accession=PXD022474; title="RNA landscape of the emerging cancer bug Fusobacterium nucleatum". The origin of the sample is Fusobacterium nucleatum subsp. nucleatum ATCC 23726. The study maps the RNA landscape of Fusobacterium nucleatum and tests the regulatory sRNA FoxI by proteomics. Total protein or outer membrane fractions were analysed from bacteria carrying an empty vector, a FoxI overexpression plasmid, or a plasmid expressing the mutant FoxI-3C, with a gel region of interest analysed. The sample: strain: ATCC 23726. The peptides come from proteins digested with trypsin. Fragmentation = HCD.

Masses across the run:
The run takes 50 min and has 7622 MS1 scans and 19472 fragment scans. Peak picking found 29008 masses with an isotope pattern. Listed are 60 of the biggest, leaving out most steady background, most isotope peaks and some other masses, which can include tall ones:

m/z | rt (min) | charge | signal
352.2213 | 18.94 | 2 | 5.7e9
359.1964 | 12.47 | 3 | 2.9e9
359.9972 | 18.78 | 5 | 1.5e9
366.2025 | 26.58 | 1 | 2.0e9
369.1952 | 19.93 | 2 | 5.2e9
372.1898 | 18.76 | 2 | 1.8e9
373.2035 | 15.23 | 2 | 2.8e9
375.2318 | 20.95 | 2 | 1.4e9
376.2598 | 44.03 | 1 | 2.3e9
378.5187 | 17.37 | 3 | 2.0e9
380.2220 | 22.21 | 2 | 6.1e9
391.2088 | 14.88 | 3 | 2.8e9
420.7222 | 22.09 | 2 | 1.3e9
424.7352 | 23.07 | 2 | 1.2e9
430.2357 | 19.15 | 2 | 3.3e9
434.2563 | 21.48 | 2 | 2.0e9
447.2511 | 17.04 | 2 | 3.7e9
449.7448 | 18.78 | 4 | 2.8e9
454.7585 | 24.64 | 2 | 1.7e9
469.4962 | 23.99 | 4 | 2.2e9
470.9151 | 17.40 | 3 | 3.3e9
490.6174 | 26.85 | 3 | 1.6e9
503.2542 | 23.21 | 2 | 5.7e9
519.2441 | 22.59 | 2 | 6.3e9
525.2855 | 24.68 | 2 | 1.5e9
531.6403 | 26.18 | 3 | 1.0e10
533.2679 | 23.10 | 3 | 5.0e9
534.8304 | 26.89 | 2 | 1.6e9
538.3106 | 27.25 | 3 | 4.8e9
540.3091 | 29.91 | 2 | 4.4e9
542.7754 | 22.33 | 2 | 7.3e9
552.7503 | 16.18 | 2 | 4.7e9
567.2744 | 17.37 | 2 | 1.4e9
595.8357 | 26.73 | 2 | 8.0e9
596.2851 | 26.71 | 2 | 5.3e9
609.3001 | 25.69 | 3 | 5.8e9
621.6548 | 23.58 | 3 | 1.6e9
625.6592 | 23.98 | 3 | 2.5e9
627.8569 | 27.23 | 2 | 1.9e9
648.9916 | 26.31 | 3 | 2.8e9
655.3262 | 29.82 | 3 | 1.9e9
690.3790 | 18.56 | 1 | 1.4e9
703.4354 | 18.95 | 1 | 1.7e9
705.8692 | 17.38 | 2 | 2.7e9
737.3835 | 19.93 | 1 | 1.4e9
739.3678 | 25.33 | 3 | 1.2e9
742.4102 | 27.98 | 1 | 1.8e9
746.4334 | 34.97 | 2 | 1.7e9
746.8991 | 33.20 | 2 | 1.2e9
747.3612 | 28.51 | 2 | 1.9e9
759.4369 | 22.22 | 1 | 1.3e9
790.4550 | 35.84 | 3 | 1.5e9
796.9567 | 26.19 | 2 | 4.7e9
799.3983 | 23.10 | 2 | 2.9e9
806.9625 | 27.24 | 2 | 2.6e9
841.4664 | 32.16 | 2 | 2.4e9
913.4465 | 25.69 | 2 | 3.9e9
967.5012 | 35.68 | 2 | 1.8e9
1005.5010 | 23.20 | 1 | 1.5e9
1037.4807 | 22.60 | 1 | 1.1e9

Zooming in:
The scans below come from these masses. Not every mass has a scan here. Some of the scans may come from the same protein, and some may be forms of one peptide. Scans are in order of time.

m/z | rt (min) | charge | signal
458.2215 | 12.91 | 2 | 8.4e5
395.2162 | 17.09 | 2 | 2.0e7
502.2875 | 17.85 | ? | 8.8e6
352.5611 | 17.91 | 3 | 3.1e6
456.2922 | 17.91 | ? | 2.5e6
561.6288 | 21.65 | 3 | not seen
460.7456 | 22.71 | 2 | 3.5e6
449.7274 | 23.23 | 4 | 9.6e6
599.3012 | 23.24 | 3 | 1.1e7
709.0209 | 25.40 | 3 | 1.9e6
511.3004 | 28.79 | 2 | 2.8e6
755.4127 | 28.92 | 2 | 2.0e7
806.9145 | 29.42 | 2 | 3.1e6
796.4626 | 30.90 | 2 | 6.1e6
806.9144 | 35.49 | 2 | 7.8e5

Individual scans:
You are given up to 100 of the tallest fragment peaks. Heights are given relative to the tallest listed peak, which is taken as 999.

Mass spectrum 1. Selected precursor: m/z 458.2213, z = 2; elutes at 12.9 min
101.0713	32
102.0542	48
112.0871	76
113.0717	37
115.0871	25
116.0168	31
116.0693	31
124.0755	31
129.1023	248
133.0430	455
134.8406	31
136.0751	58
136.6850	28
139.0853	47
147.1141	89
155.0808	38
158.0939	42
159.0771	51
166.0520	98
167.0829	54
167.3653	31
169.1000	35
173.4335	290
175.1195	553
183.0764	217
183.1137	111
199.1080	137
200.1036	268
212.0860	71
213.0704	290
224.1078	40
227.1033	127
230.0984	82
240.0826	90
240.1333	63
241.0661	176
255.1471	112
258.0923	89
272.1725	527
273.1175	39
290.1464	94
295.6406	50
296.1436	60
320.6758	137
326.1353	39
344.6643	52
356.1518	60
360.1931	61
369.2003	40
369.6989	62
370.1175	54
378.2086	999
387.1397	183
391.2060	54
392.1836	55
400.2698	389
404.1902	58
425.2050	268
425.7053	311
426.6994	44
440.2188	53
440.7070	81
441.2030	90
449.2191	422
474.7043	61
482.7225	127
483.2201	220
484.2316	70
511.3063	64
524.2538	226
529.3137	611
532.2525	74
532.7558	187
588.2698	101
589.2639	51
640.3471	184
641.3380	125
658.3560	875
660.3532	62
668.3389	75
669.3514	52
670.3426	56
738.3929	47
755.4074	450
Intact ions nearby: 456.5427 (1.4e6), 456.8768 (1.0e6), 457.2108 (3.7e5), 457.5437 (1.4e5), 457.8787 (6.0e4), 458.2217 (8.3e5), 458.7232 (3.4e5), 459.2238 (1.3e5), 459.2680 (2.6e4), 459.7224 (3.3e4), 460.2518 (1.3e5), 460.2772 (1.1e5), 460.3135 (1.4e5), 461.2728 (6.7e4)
Possible identities:
  C[+57.0215]PEEKPR	firm, 99%
From: Queuine tRNA-ribosyltransferase (tgt, Q8RDN0)
Peak labels: 175.1195 (y1), 272.1725 (y2), 400.2698 (y3), 529.3137 (y4), 658.3560 (y5), 755.4074 (y6), 378.2086 (y6 2+), 258.0923 (b2), 387.1397 (b3), 158.0939 (y1-NH3), 255.1471 (y2-NH3), 511.3063 (y4-H2O), 640.3471 (y5-H2O), 641.3380 (y5-NH3), 320.6758 (y5-H2O 2+), 738.3929 (y6-NH3), 369.2003 (y6-H2O 2+), 369.6989 (y6-NH3 2+), 240.0826 (b2-H2O), 133.0430 (a1), 230.0984 (a2), 449.2191 (prec-H2O 2+), 199.1080 (PE-CO internal), 227.1033 (PE internal), 102.0542 (imm E), 112.0871 (imm R-NH3)

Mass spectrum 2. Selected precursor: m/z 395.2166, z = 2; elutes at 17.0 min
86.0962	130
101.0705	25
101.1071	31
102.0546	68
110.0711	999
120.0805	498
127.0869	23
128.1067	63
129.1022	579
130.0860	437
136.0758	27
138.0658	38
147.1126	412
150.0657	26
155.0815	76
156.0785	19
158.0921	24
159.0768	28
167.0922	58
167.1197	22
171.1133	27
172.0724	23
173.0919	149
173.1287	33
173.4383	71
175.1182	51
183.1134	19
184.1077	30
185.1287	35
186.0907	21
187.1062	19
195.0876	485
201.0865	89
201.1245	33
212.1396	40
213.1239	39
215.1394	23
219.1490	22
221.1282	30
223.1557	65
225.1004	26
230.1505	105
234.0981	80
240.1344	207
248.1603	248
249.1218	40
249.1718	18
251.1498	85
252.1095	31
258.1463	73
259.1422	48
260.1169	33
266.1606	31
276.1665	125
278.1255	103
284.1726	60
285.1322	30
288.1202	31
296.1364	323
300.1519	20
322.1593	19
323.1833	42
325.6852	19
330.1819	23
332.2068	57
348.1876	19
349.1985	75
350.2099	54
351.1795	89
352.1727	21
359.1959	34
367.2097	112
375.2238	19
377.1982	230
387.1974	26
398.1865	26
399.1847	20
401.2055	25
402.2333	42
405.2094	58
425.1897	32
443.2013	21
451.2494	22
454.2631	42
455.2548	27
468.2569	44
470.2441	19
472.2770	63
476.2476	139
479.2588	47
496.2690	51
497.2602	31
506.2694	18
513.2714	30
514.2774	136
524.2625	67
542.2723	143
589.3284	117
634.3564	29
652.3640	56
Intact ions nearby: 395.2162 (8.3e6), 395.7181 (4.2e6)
Possible identities:
  HGTVFTK	good, 90%
From: Queuine tRNA-ribosyltransferase (tgt, Q8RDN0)
Peak labels: 147.1126 (y1), 248.1603 (y2), 652.3640 (y6), 195.0876 (b2), 296.1364 (b3), 542.2723 (b5), 129.1022 (y1-H2O), 130.0860 (y1-NH3), 230.1505 (y2-H2O), 634.3564 (y6-H2O), 278.1255 (b3-H2O), 524.2625 (b5-H2O), 167.0922 (a2), 514.2774 (a5), 159.0768 (GT internal), 173.1287 (TV-CO internal), 183.1134 (TV-H2O internal), 201.1245 (TV internal), 221.1282 (FT-CO internal), 240.1344 (GTV-H2O internal), 249.1218 (FT internal), 258.1463 (GTV internal), 101.1071 (imm K), 110.0711 (imm H), 120.0805 (imm F)

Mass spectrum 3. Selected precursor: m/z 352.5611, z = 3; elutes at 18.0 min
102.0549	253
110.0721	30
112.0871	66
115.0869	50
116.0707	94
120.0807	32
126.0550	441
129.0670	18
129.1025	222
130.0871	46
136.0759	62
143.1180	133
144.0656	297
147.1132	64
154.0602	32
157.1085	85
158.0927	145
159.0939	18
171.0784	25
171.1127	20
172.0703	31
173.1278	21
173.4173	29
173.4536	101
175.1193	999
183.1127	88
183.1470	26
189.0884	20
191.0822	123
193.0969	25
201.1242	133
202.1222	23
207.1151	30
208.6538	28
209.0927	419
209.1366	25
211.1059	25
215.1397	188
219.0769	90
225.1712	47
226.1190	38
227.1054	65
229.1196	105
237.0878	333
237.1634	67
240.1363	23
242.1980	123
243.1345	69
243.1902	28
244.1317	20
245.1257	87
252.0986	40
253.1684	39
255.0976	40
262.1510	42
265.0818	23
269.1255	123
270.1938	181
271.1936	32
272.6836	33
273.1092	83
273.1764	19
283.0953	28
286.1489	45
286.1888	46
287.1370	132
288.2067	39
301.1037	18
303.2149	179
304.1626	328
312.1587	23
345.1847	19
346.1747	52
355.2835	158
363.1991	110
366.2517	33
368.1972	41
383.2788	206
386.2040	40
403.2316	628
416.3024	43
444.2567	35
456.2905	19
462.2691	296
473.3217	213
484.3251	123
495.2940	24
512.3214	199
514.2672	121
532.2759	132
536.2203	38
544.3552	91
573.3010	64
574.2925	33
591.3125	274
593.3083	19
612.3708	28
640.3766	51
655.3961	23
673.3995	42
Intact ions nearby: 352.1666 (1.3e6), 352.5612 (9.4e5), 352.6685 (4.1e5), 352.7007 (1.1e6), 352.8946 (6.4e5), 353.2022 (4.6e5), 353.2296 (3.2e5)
Possible identities:
  RIIEAGIKR	firm, 99%
From: Riboflavin biosynthesis protein RibD (ribD, D5RAX3)
Peak labels: 175.1193 (y1), 303.2149 (y2), 416.3024 (y3), 208.6538 (y3 2+), 473.3217 (y4), 237.1634 (y4 2+), 544.3552 (y5), 272.6836 (y5 2+), 673.3995 (y6), 270.1938 (b2), 383.2788 (b3), 512.3214 (b4), 640.3766 (b6), 157.1085 (y1-H2O), 158.0927 (y1-NH3), 286.1888 (y2-NH3), 456.2905 (y4-NH3), 655.3961 (y6-H2O), 253.1684 (b2-NH3), 366.2517 (b3-NH3), 495.2940 (b4-NH3), 242.1980 (a2), 355.2835 (a3), 484.3251 (a4), 102.0549 (imm E), 112.0871 (imm R-NH3), 159.0939 (y1-NH3 isotope)

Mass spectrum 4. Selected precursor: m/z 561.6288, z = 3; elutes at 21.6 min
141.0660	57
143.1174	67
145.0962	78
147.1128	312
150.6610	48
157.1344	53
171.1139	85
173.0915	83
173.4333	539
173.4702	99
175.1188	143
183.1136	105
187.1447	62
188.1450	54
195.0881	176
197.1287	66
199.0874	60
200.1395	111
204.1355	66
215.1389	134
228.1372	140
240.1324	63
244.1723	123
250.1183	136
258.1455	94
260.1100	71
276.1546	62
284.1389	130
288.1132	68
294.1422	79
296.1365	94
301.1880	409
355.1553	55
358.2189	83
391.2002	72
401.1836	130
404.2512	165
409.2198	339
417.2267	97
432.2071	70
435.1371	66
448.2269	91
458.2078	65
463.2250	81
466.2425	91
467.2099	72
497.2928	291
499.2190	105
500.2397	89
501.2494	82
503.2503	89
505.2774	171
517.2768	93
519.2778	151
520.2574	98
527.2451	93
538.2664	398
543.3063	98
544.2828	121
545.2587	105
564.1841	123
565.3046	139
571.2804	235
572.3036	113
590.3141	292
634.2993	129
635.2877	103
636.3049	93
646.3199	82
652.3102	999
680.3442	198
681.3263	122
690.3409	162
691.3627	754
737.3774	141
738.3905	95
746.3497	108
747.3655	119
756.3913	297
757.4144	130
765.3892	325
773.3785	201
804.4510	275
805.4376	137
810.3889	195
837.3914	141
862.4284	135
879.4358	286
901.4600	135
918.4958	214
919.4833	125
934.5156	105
Possible identities:
  HGTIENLNITADKEK	firm, 99%
From: Alpha-2-macroglobulin family protein (HMPREF0397_0223, D5RAI8)
Peak labels: 147.1128 (y1), 276.1546 (y2), 404.2512 (y3), 519.2778 (y4), 590.3141 (y5), 691.3627 (y6), 804.4510 (y7), 918.4958 (y8), 195.0881 (b2), 296.1365 (b3), 409.2198 (b4), 538.2664 (b5), 652.3102 (b6), 765.3892 (b7), 879.4358 (b8), 258.1455 (y2-H2O), 572.3036 (y5-H2O), 901.4600 (y8-NH3), 520.2574 (b5-H2O), 634.2993 (b6-H2O), 635.2877 (b6-NH3), 145.0962 (TA-CO internal), 173.0915 (TA internal), 187.1447 (TI-CO internal), 197.1287 (TI-H2O internal), 215.1389 (TI internal)

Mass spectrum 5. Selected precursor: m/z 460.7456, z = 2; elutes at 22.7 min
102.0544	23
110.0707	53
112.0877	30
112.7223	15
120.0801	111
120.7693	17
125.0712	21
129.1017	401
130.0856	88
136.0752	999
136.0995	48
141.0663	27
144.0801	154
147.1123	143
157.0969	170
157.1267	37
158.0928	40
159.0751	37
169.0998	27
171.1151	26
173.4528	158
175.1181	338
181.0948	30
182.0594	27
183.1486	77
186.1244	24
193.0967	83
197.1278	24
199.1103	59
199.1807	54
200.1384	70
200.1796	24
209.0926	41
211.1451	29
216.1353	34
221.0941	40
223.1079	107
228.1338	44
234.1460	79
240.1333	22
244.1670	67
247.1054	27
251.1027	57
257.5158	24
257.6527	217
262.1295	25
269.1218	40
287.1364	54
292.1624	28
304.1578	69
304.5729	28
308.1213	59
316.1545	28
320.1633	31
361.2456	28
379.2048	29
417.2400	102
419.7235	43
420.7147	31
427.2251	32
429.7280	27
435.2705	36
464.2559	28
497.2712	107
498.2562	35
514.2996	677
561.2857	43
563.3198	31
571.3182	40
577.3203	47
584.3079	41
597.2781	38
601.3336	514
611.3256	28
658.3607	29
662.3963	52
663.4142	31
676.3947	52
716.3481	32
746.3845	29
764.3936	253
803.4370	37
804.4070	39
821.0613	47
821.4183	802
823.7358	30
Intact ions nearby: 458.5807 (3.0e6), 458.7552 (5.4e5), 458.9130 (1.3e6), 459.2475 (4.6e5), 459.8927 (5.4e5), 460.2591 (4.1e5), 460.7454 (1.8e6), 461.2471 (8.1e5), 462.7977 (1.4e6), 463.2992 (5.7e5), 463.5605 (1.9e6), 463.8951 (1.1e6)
Possible identities:
  VGYSPIER	firm, 99%
From: ParB/Sulfiredoxin domain-containing protein (HMPREF0397_1791, D5RF06)
Peak labels: 175.1181 (y1), 304.1578 (y2), 417.2400 (y3), 514.2996 (y4), 257.6527 (y4 2+), 601.3336 (y5), 764.3936 (y6), 821.4183 (y7), 157.0969 (b2), 320.1633 (b3), 746.3845 (b7), 158.0928 (y1-NH3), 287.1364 (y2-NH3), 497.2712 (y4-NH3), 584.3079 (y5-NH3), 129.1017 (a2), 292.1624 (a3), 183.1486 (PI-CO internal), 193.0967 (GY-CO internal), 211.1451 (PI internal), 221.0941 (GY internal), 223.1079 (YS-CO internal), 251.1027 (YS internal), 308.1213 (GYS internal), 102.0544 (imm E), 112.0877 (imm R-NH3), 136.0752 (imm Y)

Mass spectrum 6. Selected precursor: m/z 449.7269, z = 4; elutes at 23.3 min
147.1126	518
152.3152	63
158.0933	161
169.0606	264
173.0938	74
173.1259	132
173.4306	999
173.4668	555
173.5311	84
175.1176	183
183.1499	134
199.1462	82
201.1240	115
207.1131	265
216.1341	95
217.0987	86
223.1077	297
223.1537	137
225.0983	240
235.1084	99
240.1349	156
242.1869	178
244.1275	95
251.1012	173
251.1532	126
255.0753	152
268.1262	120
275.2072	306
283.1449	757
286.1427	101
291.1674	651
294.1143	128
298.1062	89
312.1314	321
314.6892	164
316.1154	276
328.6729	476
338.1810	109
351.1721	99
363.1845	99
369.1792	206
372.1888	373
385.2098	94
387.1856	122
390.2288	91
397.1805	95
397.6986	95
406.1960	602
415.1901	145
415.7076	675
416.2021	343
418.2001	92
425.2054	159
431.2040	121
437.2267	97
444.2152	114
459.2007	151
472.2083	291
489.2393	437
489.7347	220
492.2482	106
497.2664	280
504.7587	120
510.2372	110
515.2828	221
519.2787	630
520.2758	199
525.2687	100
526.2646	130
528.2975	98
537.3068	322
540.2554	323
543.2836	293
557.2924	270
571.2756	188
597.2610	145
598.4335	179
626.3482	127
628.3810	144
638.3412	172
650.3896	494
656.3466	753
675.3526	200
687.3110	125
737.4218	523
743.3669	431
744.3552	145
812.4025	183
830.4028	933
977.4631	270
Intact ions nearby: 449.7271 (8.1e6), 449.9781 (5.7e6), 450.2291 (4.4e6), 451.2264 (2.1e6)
Possible identities:
  IKEEGVYFSSHIDGSK	firm, 99%
From: Queuine tRNA-ribosyltransferase (tgt, Q8RDN0)
Peak labels: 147.1126 (y1), 291.1674 (y3), 406.1960 (y4), 519.2787 (y5), 656.3466 (y6), 328.6729 (y6 2+), 743.3669 (y7), 372.1888 (y7 2+), 830.4028 (y8), 415.7076 (y8 2+), 977.4631 (y9), 489.2393 (y9 2+), 242.1869 (b2), 557.2924 (b5), 216.1341 (y2-H2O), 363.1845 (y7-H2O 2+), 812.4025 (y8-H2O), 744.3552 (b13-H2O 2+), 286.1427 (EGV internal), 298.1062 (EEG-H2O internal), 312.1314 (SSH internal), 316.1154 (EEG internal), 338.1810 (SHI internal), 369.1792 (KEE-H2O internal), 387.1856 (KEE internal), 459.2007 (FSSH internal)

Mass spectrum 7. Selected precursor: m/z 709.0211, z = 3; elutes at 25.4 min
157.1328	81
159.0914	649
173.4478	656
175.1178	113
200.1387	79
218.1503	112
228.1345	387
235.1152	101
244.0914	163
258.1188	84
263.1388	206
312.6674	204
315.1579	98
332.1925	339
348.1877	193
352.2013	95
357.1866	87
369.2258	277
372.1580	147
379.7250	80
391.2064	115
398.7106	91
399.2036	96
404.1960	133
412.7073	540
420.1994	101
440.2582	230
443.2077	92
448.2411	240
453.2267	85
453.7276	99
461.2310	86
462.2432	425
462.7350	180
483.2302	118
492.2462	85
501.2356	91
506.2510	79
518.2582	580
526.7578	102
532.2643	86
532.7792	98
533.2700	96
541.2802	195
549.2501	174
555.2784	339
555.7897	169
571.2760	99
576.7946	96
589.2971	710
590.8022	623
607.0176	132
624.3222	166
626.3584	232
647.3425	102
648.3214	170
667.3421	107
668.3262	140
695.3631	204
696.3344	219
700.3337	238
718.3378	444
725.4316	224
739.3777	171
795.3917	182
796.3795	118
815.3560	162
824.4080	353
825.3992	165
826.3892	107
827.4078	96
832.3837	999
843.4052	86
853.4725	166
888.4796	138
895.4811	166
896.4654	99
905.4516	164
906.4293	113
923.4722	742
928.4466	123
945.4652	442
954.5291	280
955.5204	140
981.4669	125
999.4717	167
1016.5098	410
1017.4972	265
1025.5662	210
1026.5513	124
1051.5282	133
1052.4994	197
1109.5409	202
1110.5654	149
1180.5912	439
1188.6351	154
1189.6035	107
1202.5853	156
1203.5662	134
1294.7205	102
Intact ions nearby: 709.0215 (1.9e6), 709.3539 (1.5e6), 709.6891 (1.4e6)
Possible identities:
  KFGGPHAEVWALNEAGENAK	firm, 99%
From: Riboflavin biosynthesis protein RibD (ribD, D5RAX3)
Peak labels: 218.1503 (y2), 332.1925 (y3), 461.2310 (y4), 518.2582 (y5), 589.2971 (y6), 718.3378 (y7), 832.3837 (y8), 945.4652 (y9), 1016.5098 (y10), 1202.5853 (y11), 624.3222 (b6), 312.6674 (b6 2+), 695.3631 (b7), 348.1877 (b7 2+), 824.4080 (b8), 412.7073 (b8 2+), 923.4722 (b9), 462.2432 (b9 2+), 1109.5409 (b10), 555.2784 (b10 2+), 1180.5912 (b11), 590.8022 (b11 2+), 647.3425 (b12 2+), 200.1387 (y2-H2O), 501.2356 (y5-NH3), 571.2760 (y6-H2O), 700.3337 (y7-H2O), 815.3560 (y8-NH3), 928.4466 (y9-NH3), 999.4717 (y10-NH3), 404.1960 (b8-NH3 2+), 905.4516 (b9-H2O), 453.7276 (b9-NH3 2+), 795.3917 (b15-H2O 2+), 981.4669 (b19-NH3 2+), 895.4811 (a9), 228.1345 (LN internal), 244.0914 (NE internal), 159.0914 (imm W)

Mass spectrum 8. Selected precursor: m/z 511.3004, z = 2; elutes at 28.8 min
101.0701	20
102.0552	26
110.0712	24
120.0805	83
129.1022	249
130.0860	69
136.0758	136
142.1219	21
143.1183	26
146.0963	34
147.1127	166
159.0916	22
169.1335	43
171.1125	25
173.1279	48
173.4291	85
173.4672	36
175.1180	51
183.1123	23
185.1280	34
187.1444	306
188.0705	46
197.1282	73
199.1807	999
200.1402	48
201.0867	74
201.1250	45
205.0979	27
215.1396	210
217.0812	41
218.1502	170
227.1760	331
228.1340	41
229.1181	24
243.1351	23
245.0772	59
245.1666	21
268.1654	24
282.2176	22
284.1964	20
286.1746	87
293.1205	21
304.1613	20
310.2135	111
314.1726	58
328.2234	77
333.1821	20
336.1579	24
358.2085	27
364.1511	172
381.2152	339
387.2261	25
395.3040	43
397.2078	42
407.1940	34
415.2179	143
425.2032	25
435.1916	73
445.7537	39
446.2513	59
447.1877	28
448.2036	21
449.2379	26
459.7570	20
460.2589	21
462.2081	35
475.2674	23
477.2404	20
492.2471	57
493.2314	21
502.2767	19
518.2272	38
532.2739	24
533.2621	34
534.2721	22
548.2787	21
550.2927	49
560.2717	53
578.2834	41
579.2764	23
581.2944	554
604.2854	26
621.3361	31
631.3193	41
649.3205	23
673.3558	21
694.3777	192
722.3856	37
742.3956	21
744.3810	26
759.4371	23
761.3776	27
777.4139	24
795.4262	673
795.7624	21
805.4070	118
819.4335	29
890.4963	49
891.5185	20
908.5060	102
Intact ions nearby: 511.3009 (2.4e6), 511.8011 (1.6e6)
Possible identities:
  LLTIAEYAK	firm, 99%
From: ParB/Sulfiredoxin domain-containing protein (HMPREF0397_1791, D5RF06)
Peak labels: 147.1127 (y1), 218.1502 (y2), 381.2152 (y3), 581.2944 (y5), 694.3777 (y6), 795.4262 (y7), 908.5060 (y8), 227.1760 (b2), 328.2234 (b3), 129.1022 (y1-H2O), 130.0860 (y1-NH3), 200.1402 (y2-H2O), 201.1250 (y2-NH3), 492.2471 (y4-H2O), 493.2314 (y4-NH3), 777.4139 (y7-H2O), 890.4963 (y8-H2O), 445.7537 (y8-H2O 2+), 310.2135 (b3-H2O), 199.1807 (a2), 185.1280 (IA internal), 187.1444 (LT-CO internal), 197.1282 (LT-H2O internal), 201.0867 (AE internal), 215.1396 (LT internal), 268.1654 (TIA-H2O internal), 286.1746 (TIA internal), 314.1726 (IAE internal), 364.1511 (AEY internal), 415.2179 (TIAE internal), 102.0552 (imm E), 136.0758 (imm Y)

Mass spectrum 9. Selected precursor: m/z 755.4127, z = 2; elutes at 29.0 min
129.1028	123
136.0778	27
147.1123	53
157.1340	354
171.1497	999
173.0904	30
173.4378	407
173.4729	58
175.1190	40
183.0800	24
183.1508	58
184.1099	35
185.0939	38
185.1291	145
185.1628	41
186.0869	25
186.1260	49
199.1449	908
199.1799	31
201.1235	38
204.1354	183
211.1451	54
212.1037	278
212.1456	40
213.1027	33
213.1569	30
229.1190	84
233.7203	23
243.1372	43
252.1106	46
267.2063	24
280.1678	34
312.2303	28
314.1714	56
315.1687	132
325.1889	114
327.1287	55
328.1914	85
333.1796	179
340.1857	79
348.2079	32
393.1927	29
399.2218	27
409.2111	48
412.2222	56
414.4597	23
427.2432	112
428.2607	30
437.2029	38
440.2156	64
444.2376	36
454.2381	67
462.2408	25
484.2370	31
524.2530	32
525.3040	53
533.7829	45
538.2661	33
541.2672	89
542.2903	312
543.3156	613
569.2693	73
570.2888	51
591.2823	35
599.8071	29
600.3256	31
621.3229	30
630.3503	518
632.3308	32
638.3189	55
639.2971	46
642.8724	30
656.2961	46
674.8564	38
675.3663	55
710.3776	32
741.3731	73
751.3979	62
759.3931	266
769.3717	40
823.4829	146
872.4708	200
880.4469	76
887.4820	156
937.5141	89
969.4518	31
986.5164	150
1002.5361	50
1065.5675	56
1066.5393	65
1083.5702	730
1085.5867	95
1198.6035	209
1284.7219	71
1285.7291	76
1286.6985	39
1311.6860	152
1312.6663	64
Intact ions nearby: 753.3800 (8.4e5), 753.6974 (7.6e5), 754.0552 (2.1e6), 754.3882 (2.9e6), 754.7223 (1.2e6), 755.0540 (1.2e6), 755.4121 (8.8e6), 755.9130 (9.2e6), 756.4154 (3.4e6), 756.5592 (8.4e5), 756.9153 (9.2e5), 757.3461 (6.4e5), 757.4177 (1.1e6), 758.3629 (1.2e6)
Possible identities:
  VVIDPNLESPIEGK	firm, 99%
From: Riboflavin biosynthesis protein RibD (ribD, D5RAX3)
Peak labels: 147.1123 (y1), 204.1354 (y2), 333.1796 (y3), 543.3156 (y5), 630.3503 (y6), 759.3931 (y7), 872.4708 (y8), 986.5164 (y9), 1083.5702 (y10), 542.2903 (y10 2+), 1198.6035 (y11), 599.8071 (y11 2+), 1311.6860 (y12), 199.1449 (b2), 312.2303 (b3), 129.1028 (y1-H2O), 186.1260 (y2-H2O), 315.1687 (y3-H2O), 525.3040 (y5-H2O), 741.3731 (y7-H2O), 1065.5675 (y10-H2O), 1066.5393 (y10-NH3), 533.7829 (y10-NH3 2+), 621.3229 (b6-NH3), 171.1497 (a2), 183.1508 (PI-CO internal), 184.1099 (PN-CO internal), 185.0939 (SP internal), 201.1235 (ID-CO internal), 211.1451 (PI internal), 212.1037 (PN internal), 229.1190 (ID internal), 243.1372 (LE internal), 325.1889 (PNL internal), 327.1287 (DPN internal), 340.1857 (PIE internal), 440.2156 (IDPN internal), 541.2672 (PNLES internal), 638.3189 (PNLESP internal)

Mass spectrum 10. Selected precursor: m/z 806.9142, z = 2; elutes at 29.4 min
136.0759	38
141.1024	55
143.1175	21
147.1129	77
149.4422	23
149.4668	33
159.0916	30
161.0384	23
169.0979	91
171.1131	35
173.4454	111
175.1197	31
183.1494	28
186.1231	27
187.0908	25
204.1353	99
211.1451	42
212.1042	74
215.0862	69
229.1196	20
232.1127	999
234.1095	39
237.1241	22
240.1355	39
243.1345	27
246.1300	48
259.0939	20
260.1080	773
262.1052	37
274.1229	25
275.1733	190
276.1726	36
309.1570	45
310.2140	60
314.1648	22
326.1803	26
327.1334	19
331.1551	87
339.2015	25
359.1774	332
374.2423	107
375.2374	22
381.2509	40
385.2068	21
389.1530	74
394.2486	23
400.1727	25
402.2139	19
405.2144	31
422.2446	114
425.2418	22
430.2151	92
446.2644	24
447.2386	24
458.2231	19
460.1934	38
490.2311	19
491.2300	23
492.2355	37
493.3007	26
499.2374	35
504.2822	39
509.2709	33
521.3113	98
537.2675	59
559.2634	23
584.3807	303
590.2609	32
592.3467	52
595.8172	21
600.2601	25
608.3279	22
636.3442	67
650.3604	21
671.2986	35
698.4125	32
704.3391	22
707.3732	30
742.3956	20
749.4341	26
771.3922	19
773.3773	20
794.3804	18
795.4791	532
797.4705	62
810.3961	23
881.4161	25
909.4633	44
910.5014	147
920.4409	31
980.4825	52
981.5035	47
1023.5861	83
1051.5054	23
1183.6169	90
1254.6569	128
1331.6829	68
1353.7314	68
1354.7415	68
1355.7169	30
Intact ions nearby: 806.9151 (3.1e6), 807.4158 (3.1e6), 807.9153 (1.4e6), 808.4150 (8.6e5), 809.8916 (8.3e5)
Possible identities:
  C[+57.0215]VVAC[+57.0215]IDPNPLVAGK	firm, 99%
From: Riboflavin biosynthesis protein RibD (ribD, D5RAX3)
Peak labels: 147.1129 (y1), 204.1353 (y2), 275.1733 (y3), 374.2423 (y4), 584.3807 (y6), 795.4791 (y8), 910.5014 (y9), 1023.5861 (y10), 1183.6169 (y11), 1254.6569 (y12), 1353.7314 (y13), 260.1080 (b2), 359.1774 (b3), 430.2151 (b4), 186.1231 (y2-H2O), 447.2386 (y9-NH3 2+), 232.1127 (a2), 143.1175 (VA-CO internal), 171.1131 (VA internal), 183.1494 (PL-CO internal), 211.1451 (PL internal), 212.1042 (PN internal), 229.1196 (ID internal), 246.1300 (C[+57.0215]I-CO internal), 274.1229 (C[+57.0215]I internal), 309.1570 (PNP internal), 310.2140 (PLV internal), 327.1334 (DPN internal), 381.2509 (PLVA internal), 389.1530 (C[+57.0215]ID internal), 422.2446 (PNPL internal), 521.3113 (PNPLV internal), 592.3467 (PNPLVA internal), 1354.7415 (y13 isotope)

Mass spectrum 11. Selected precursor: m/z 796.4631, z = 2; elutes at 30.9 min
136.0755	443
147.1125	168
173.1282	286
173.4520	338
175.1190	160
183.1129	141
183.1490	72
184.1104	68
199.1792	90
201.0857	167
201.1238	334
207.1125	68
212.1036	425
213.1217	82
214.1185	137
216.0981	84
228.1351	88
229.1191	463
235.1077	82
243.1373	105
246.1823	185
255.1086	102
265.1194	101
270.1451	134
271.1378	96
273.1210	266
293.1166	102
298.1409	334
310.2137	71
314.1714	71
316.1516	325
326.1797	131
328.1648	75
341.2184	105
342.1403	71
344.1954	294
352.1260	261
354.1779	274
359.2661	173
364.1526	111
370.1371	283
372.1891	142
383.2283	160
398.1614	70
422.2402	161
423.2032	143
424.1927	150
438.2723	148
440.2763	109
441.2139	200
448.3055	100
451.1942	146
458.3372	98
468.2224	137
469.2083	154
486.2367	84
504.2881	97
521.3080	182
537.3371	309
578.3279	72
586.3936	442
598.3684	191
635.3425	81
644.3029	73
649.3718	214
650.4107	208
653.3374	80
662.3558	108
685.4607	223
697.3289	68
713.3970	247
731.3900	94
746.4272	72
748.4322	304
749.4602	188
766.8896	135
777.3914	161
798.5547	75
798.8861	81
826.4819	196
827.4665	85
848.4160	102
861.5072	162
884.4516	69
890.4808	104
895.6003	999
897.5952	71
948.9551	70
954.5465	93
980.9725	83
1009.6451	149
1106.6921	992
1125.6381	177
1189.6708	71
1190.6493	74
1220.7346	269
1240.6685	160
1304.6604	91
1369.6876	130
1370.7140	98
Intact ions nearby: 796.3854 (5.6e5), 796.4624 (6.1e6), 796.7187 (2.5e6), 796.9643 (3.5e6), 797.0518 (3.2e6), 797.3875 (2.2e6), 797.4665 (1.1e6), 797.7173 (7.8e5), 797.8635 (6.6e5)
Possible identities:
  GTGGVNPNPLVGAVIVK	firm, 99%
From: Riboflavin biosynthesis protein RibD (ribD, D5RAX3)
Peak labels: 147.1125 (y1), 246.1823 (y2), 359.2661 (y3), 458.3372 (y4), 586.3936 (y6), 685.4607 (y7), 798.5547 (y8), 895.6003 (y9), 448.3055 (y9 2+), 1009.6451 (y10), 1106.6921 (y11), 1220.7346 (y12), 216.0981 (b3), 273.1210 (b4), 372.1891 (b5), 486.2367 (b6), 697.3289 (b8), 255.1086 (b4-H2O), 354.1779 (b5-H2O), 468.2224 (b6-H2O), 469.2083 (b6-NH3), 344.1954 (a5), 214.1185 (GGV internal), 228.1351 (VGA internal), 310.2137 (PLV internal), 328.1648 (GGVN internal), 341.2184 (LVGA internal), 422.2402 (PNPL internal), 423.2032 (NPNP internal), 438.2723 (PLVGA internal), 521.3080 (PNPLV internal), 578.3279 (PNPLVG internal)

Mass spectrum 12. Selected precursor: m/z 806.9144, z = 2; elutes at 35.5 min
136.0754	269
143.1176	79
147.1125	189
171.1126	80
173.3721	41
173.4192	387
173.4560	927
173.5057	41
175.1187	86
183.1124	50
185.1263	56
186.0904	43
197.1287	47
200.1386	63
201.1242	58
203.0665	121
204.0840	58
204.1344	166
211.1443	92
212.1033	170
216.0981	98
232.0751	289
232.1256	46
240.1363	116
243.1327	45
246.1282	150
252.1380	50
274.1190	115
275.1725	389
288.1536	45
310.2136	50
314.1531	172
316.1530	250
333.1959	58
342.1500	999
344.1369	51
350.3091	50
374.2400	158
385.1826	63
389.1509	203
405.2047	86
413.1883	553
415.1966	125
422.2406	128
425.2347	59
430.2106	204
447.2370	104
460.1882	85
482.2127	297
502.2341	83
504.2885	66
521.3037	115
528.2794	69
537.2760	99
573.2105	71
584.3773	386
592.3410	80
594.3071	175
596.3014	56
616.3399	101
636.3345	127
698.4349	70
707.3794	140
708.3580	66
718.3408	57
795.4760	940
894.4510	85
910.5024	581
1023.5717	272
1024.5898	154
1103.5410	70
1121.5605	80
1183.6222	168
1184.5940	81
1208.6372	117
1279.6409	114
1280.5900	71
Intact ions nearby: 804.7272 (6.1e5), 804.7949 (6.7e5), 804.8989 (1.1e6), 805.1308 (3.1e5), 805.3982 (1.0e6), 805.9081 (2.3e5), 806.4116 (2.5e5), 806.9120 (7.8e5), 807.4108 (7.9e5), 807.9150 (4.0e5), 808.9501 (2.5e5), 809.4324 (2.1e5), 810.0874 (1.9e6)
Same precursor as scan 10, but 6 min later. Shared peaks include scan 10's y2, y3, y4, y6, y8, y9, y10 and y11.
Possible identities:
  C[+57.0215]VVAC[+57.0215]IDPNPLVAGK	firm, 99%
From: Riboflavin biosynthesis protein RibD (ribD, D5RAX3)
Peak labels: 147.1125 (y1), 204.1344 (y2), 275.1725 (y3), 374.2400 (y4), 584.3773 (y6), 795.4760 (y8), 910.5024 (y9), 1023.5717 (y10), 1183.6222 (y11), 430.2106 (b4), 447.2370 (y9-NH3 2+), 310.2136 (PLV internal), 389.1509 (C[+57.0215]ID internal), 422.2406 (PNPL internal), 460.1882 (AC[+57.0215]ID internal)

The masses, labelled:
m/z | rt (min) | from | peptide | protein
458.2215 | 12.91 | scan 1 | C[+57.0215]PEEKPR | tgt
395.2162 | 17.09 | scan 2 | HGTVFTK | tgt
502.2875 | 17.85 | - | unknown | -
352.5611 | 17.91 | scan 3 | RIIEAGIKR | ribD
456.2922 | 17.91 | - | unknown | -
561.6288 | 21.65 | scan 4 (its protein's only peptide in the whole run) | HGTIENLNITADKEK | Alpha-2-macroglobulin family protein (D5RAI8) (rests on one peptide)
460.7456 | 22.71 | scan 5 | VGYSPIER | ParB/Sulfiredoxin domain-containing protein (D5RF06)
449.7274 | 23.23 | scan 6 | IKEEGVYFSSHIDGSK | tgt
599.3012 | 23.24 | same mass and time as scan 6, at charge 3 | IKEEGVYFSSHIDGSK | tgt
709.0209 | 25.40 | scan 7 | KFGGPHAEVWALNEAGENAK | ribD
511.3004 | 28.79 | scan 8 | LLTIAEYAK | ParB/Sulfiredoxin domain-containing protein (D5RF06)
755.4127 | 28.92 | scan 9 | VVIDPNLESPIEGK | ribD
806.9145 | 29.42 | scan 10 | C[+57.0215]VVAC[+57.0215]IDPNPLVAGK | ribD
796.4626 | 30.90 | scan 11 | GTGGVNPNPLVGAVIVK | ribD
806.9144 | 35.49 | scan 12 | C[+57.0215]VVAC[+57.0215]IDPNPLVAGK | ribD

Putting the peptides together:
- Scans 1, 2 and 6: 3 peptides of Queuine tRNA-ribosyltransferase (tgt, Q8RDN0). These scans cover residues 108-123, 240-246 and 279-285 of its 373 residues.
- Scans 3, 7, 9, 10, 11 and 12: 5 peptides of Riboflavin biosynthesis protein RibD (ribD, D5RAX3). These scans cover residues 20-36, 48-67, 90-113 and 226-239 of its 369 residues.
- Scans 5 and 8: 2 peptides of ParB/Sulfiredoxin domain-containing protein (HMPREF0397_1791, D5RF06). These scans cover residues 168-175 and 188-196 of its 405 residues.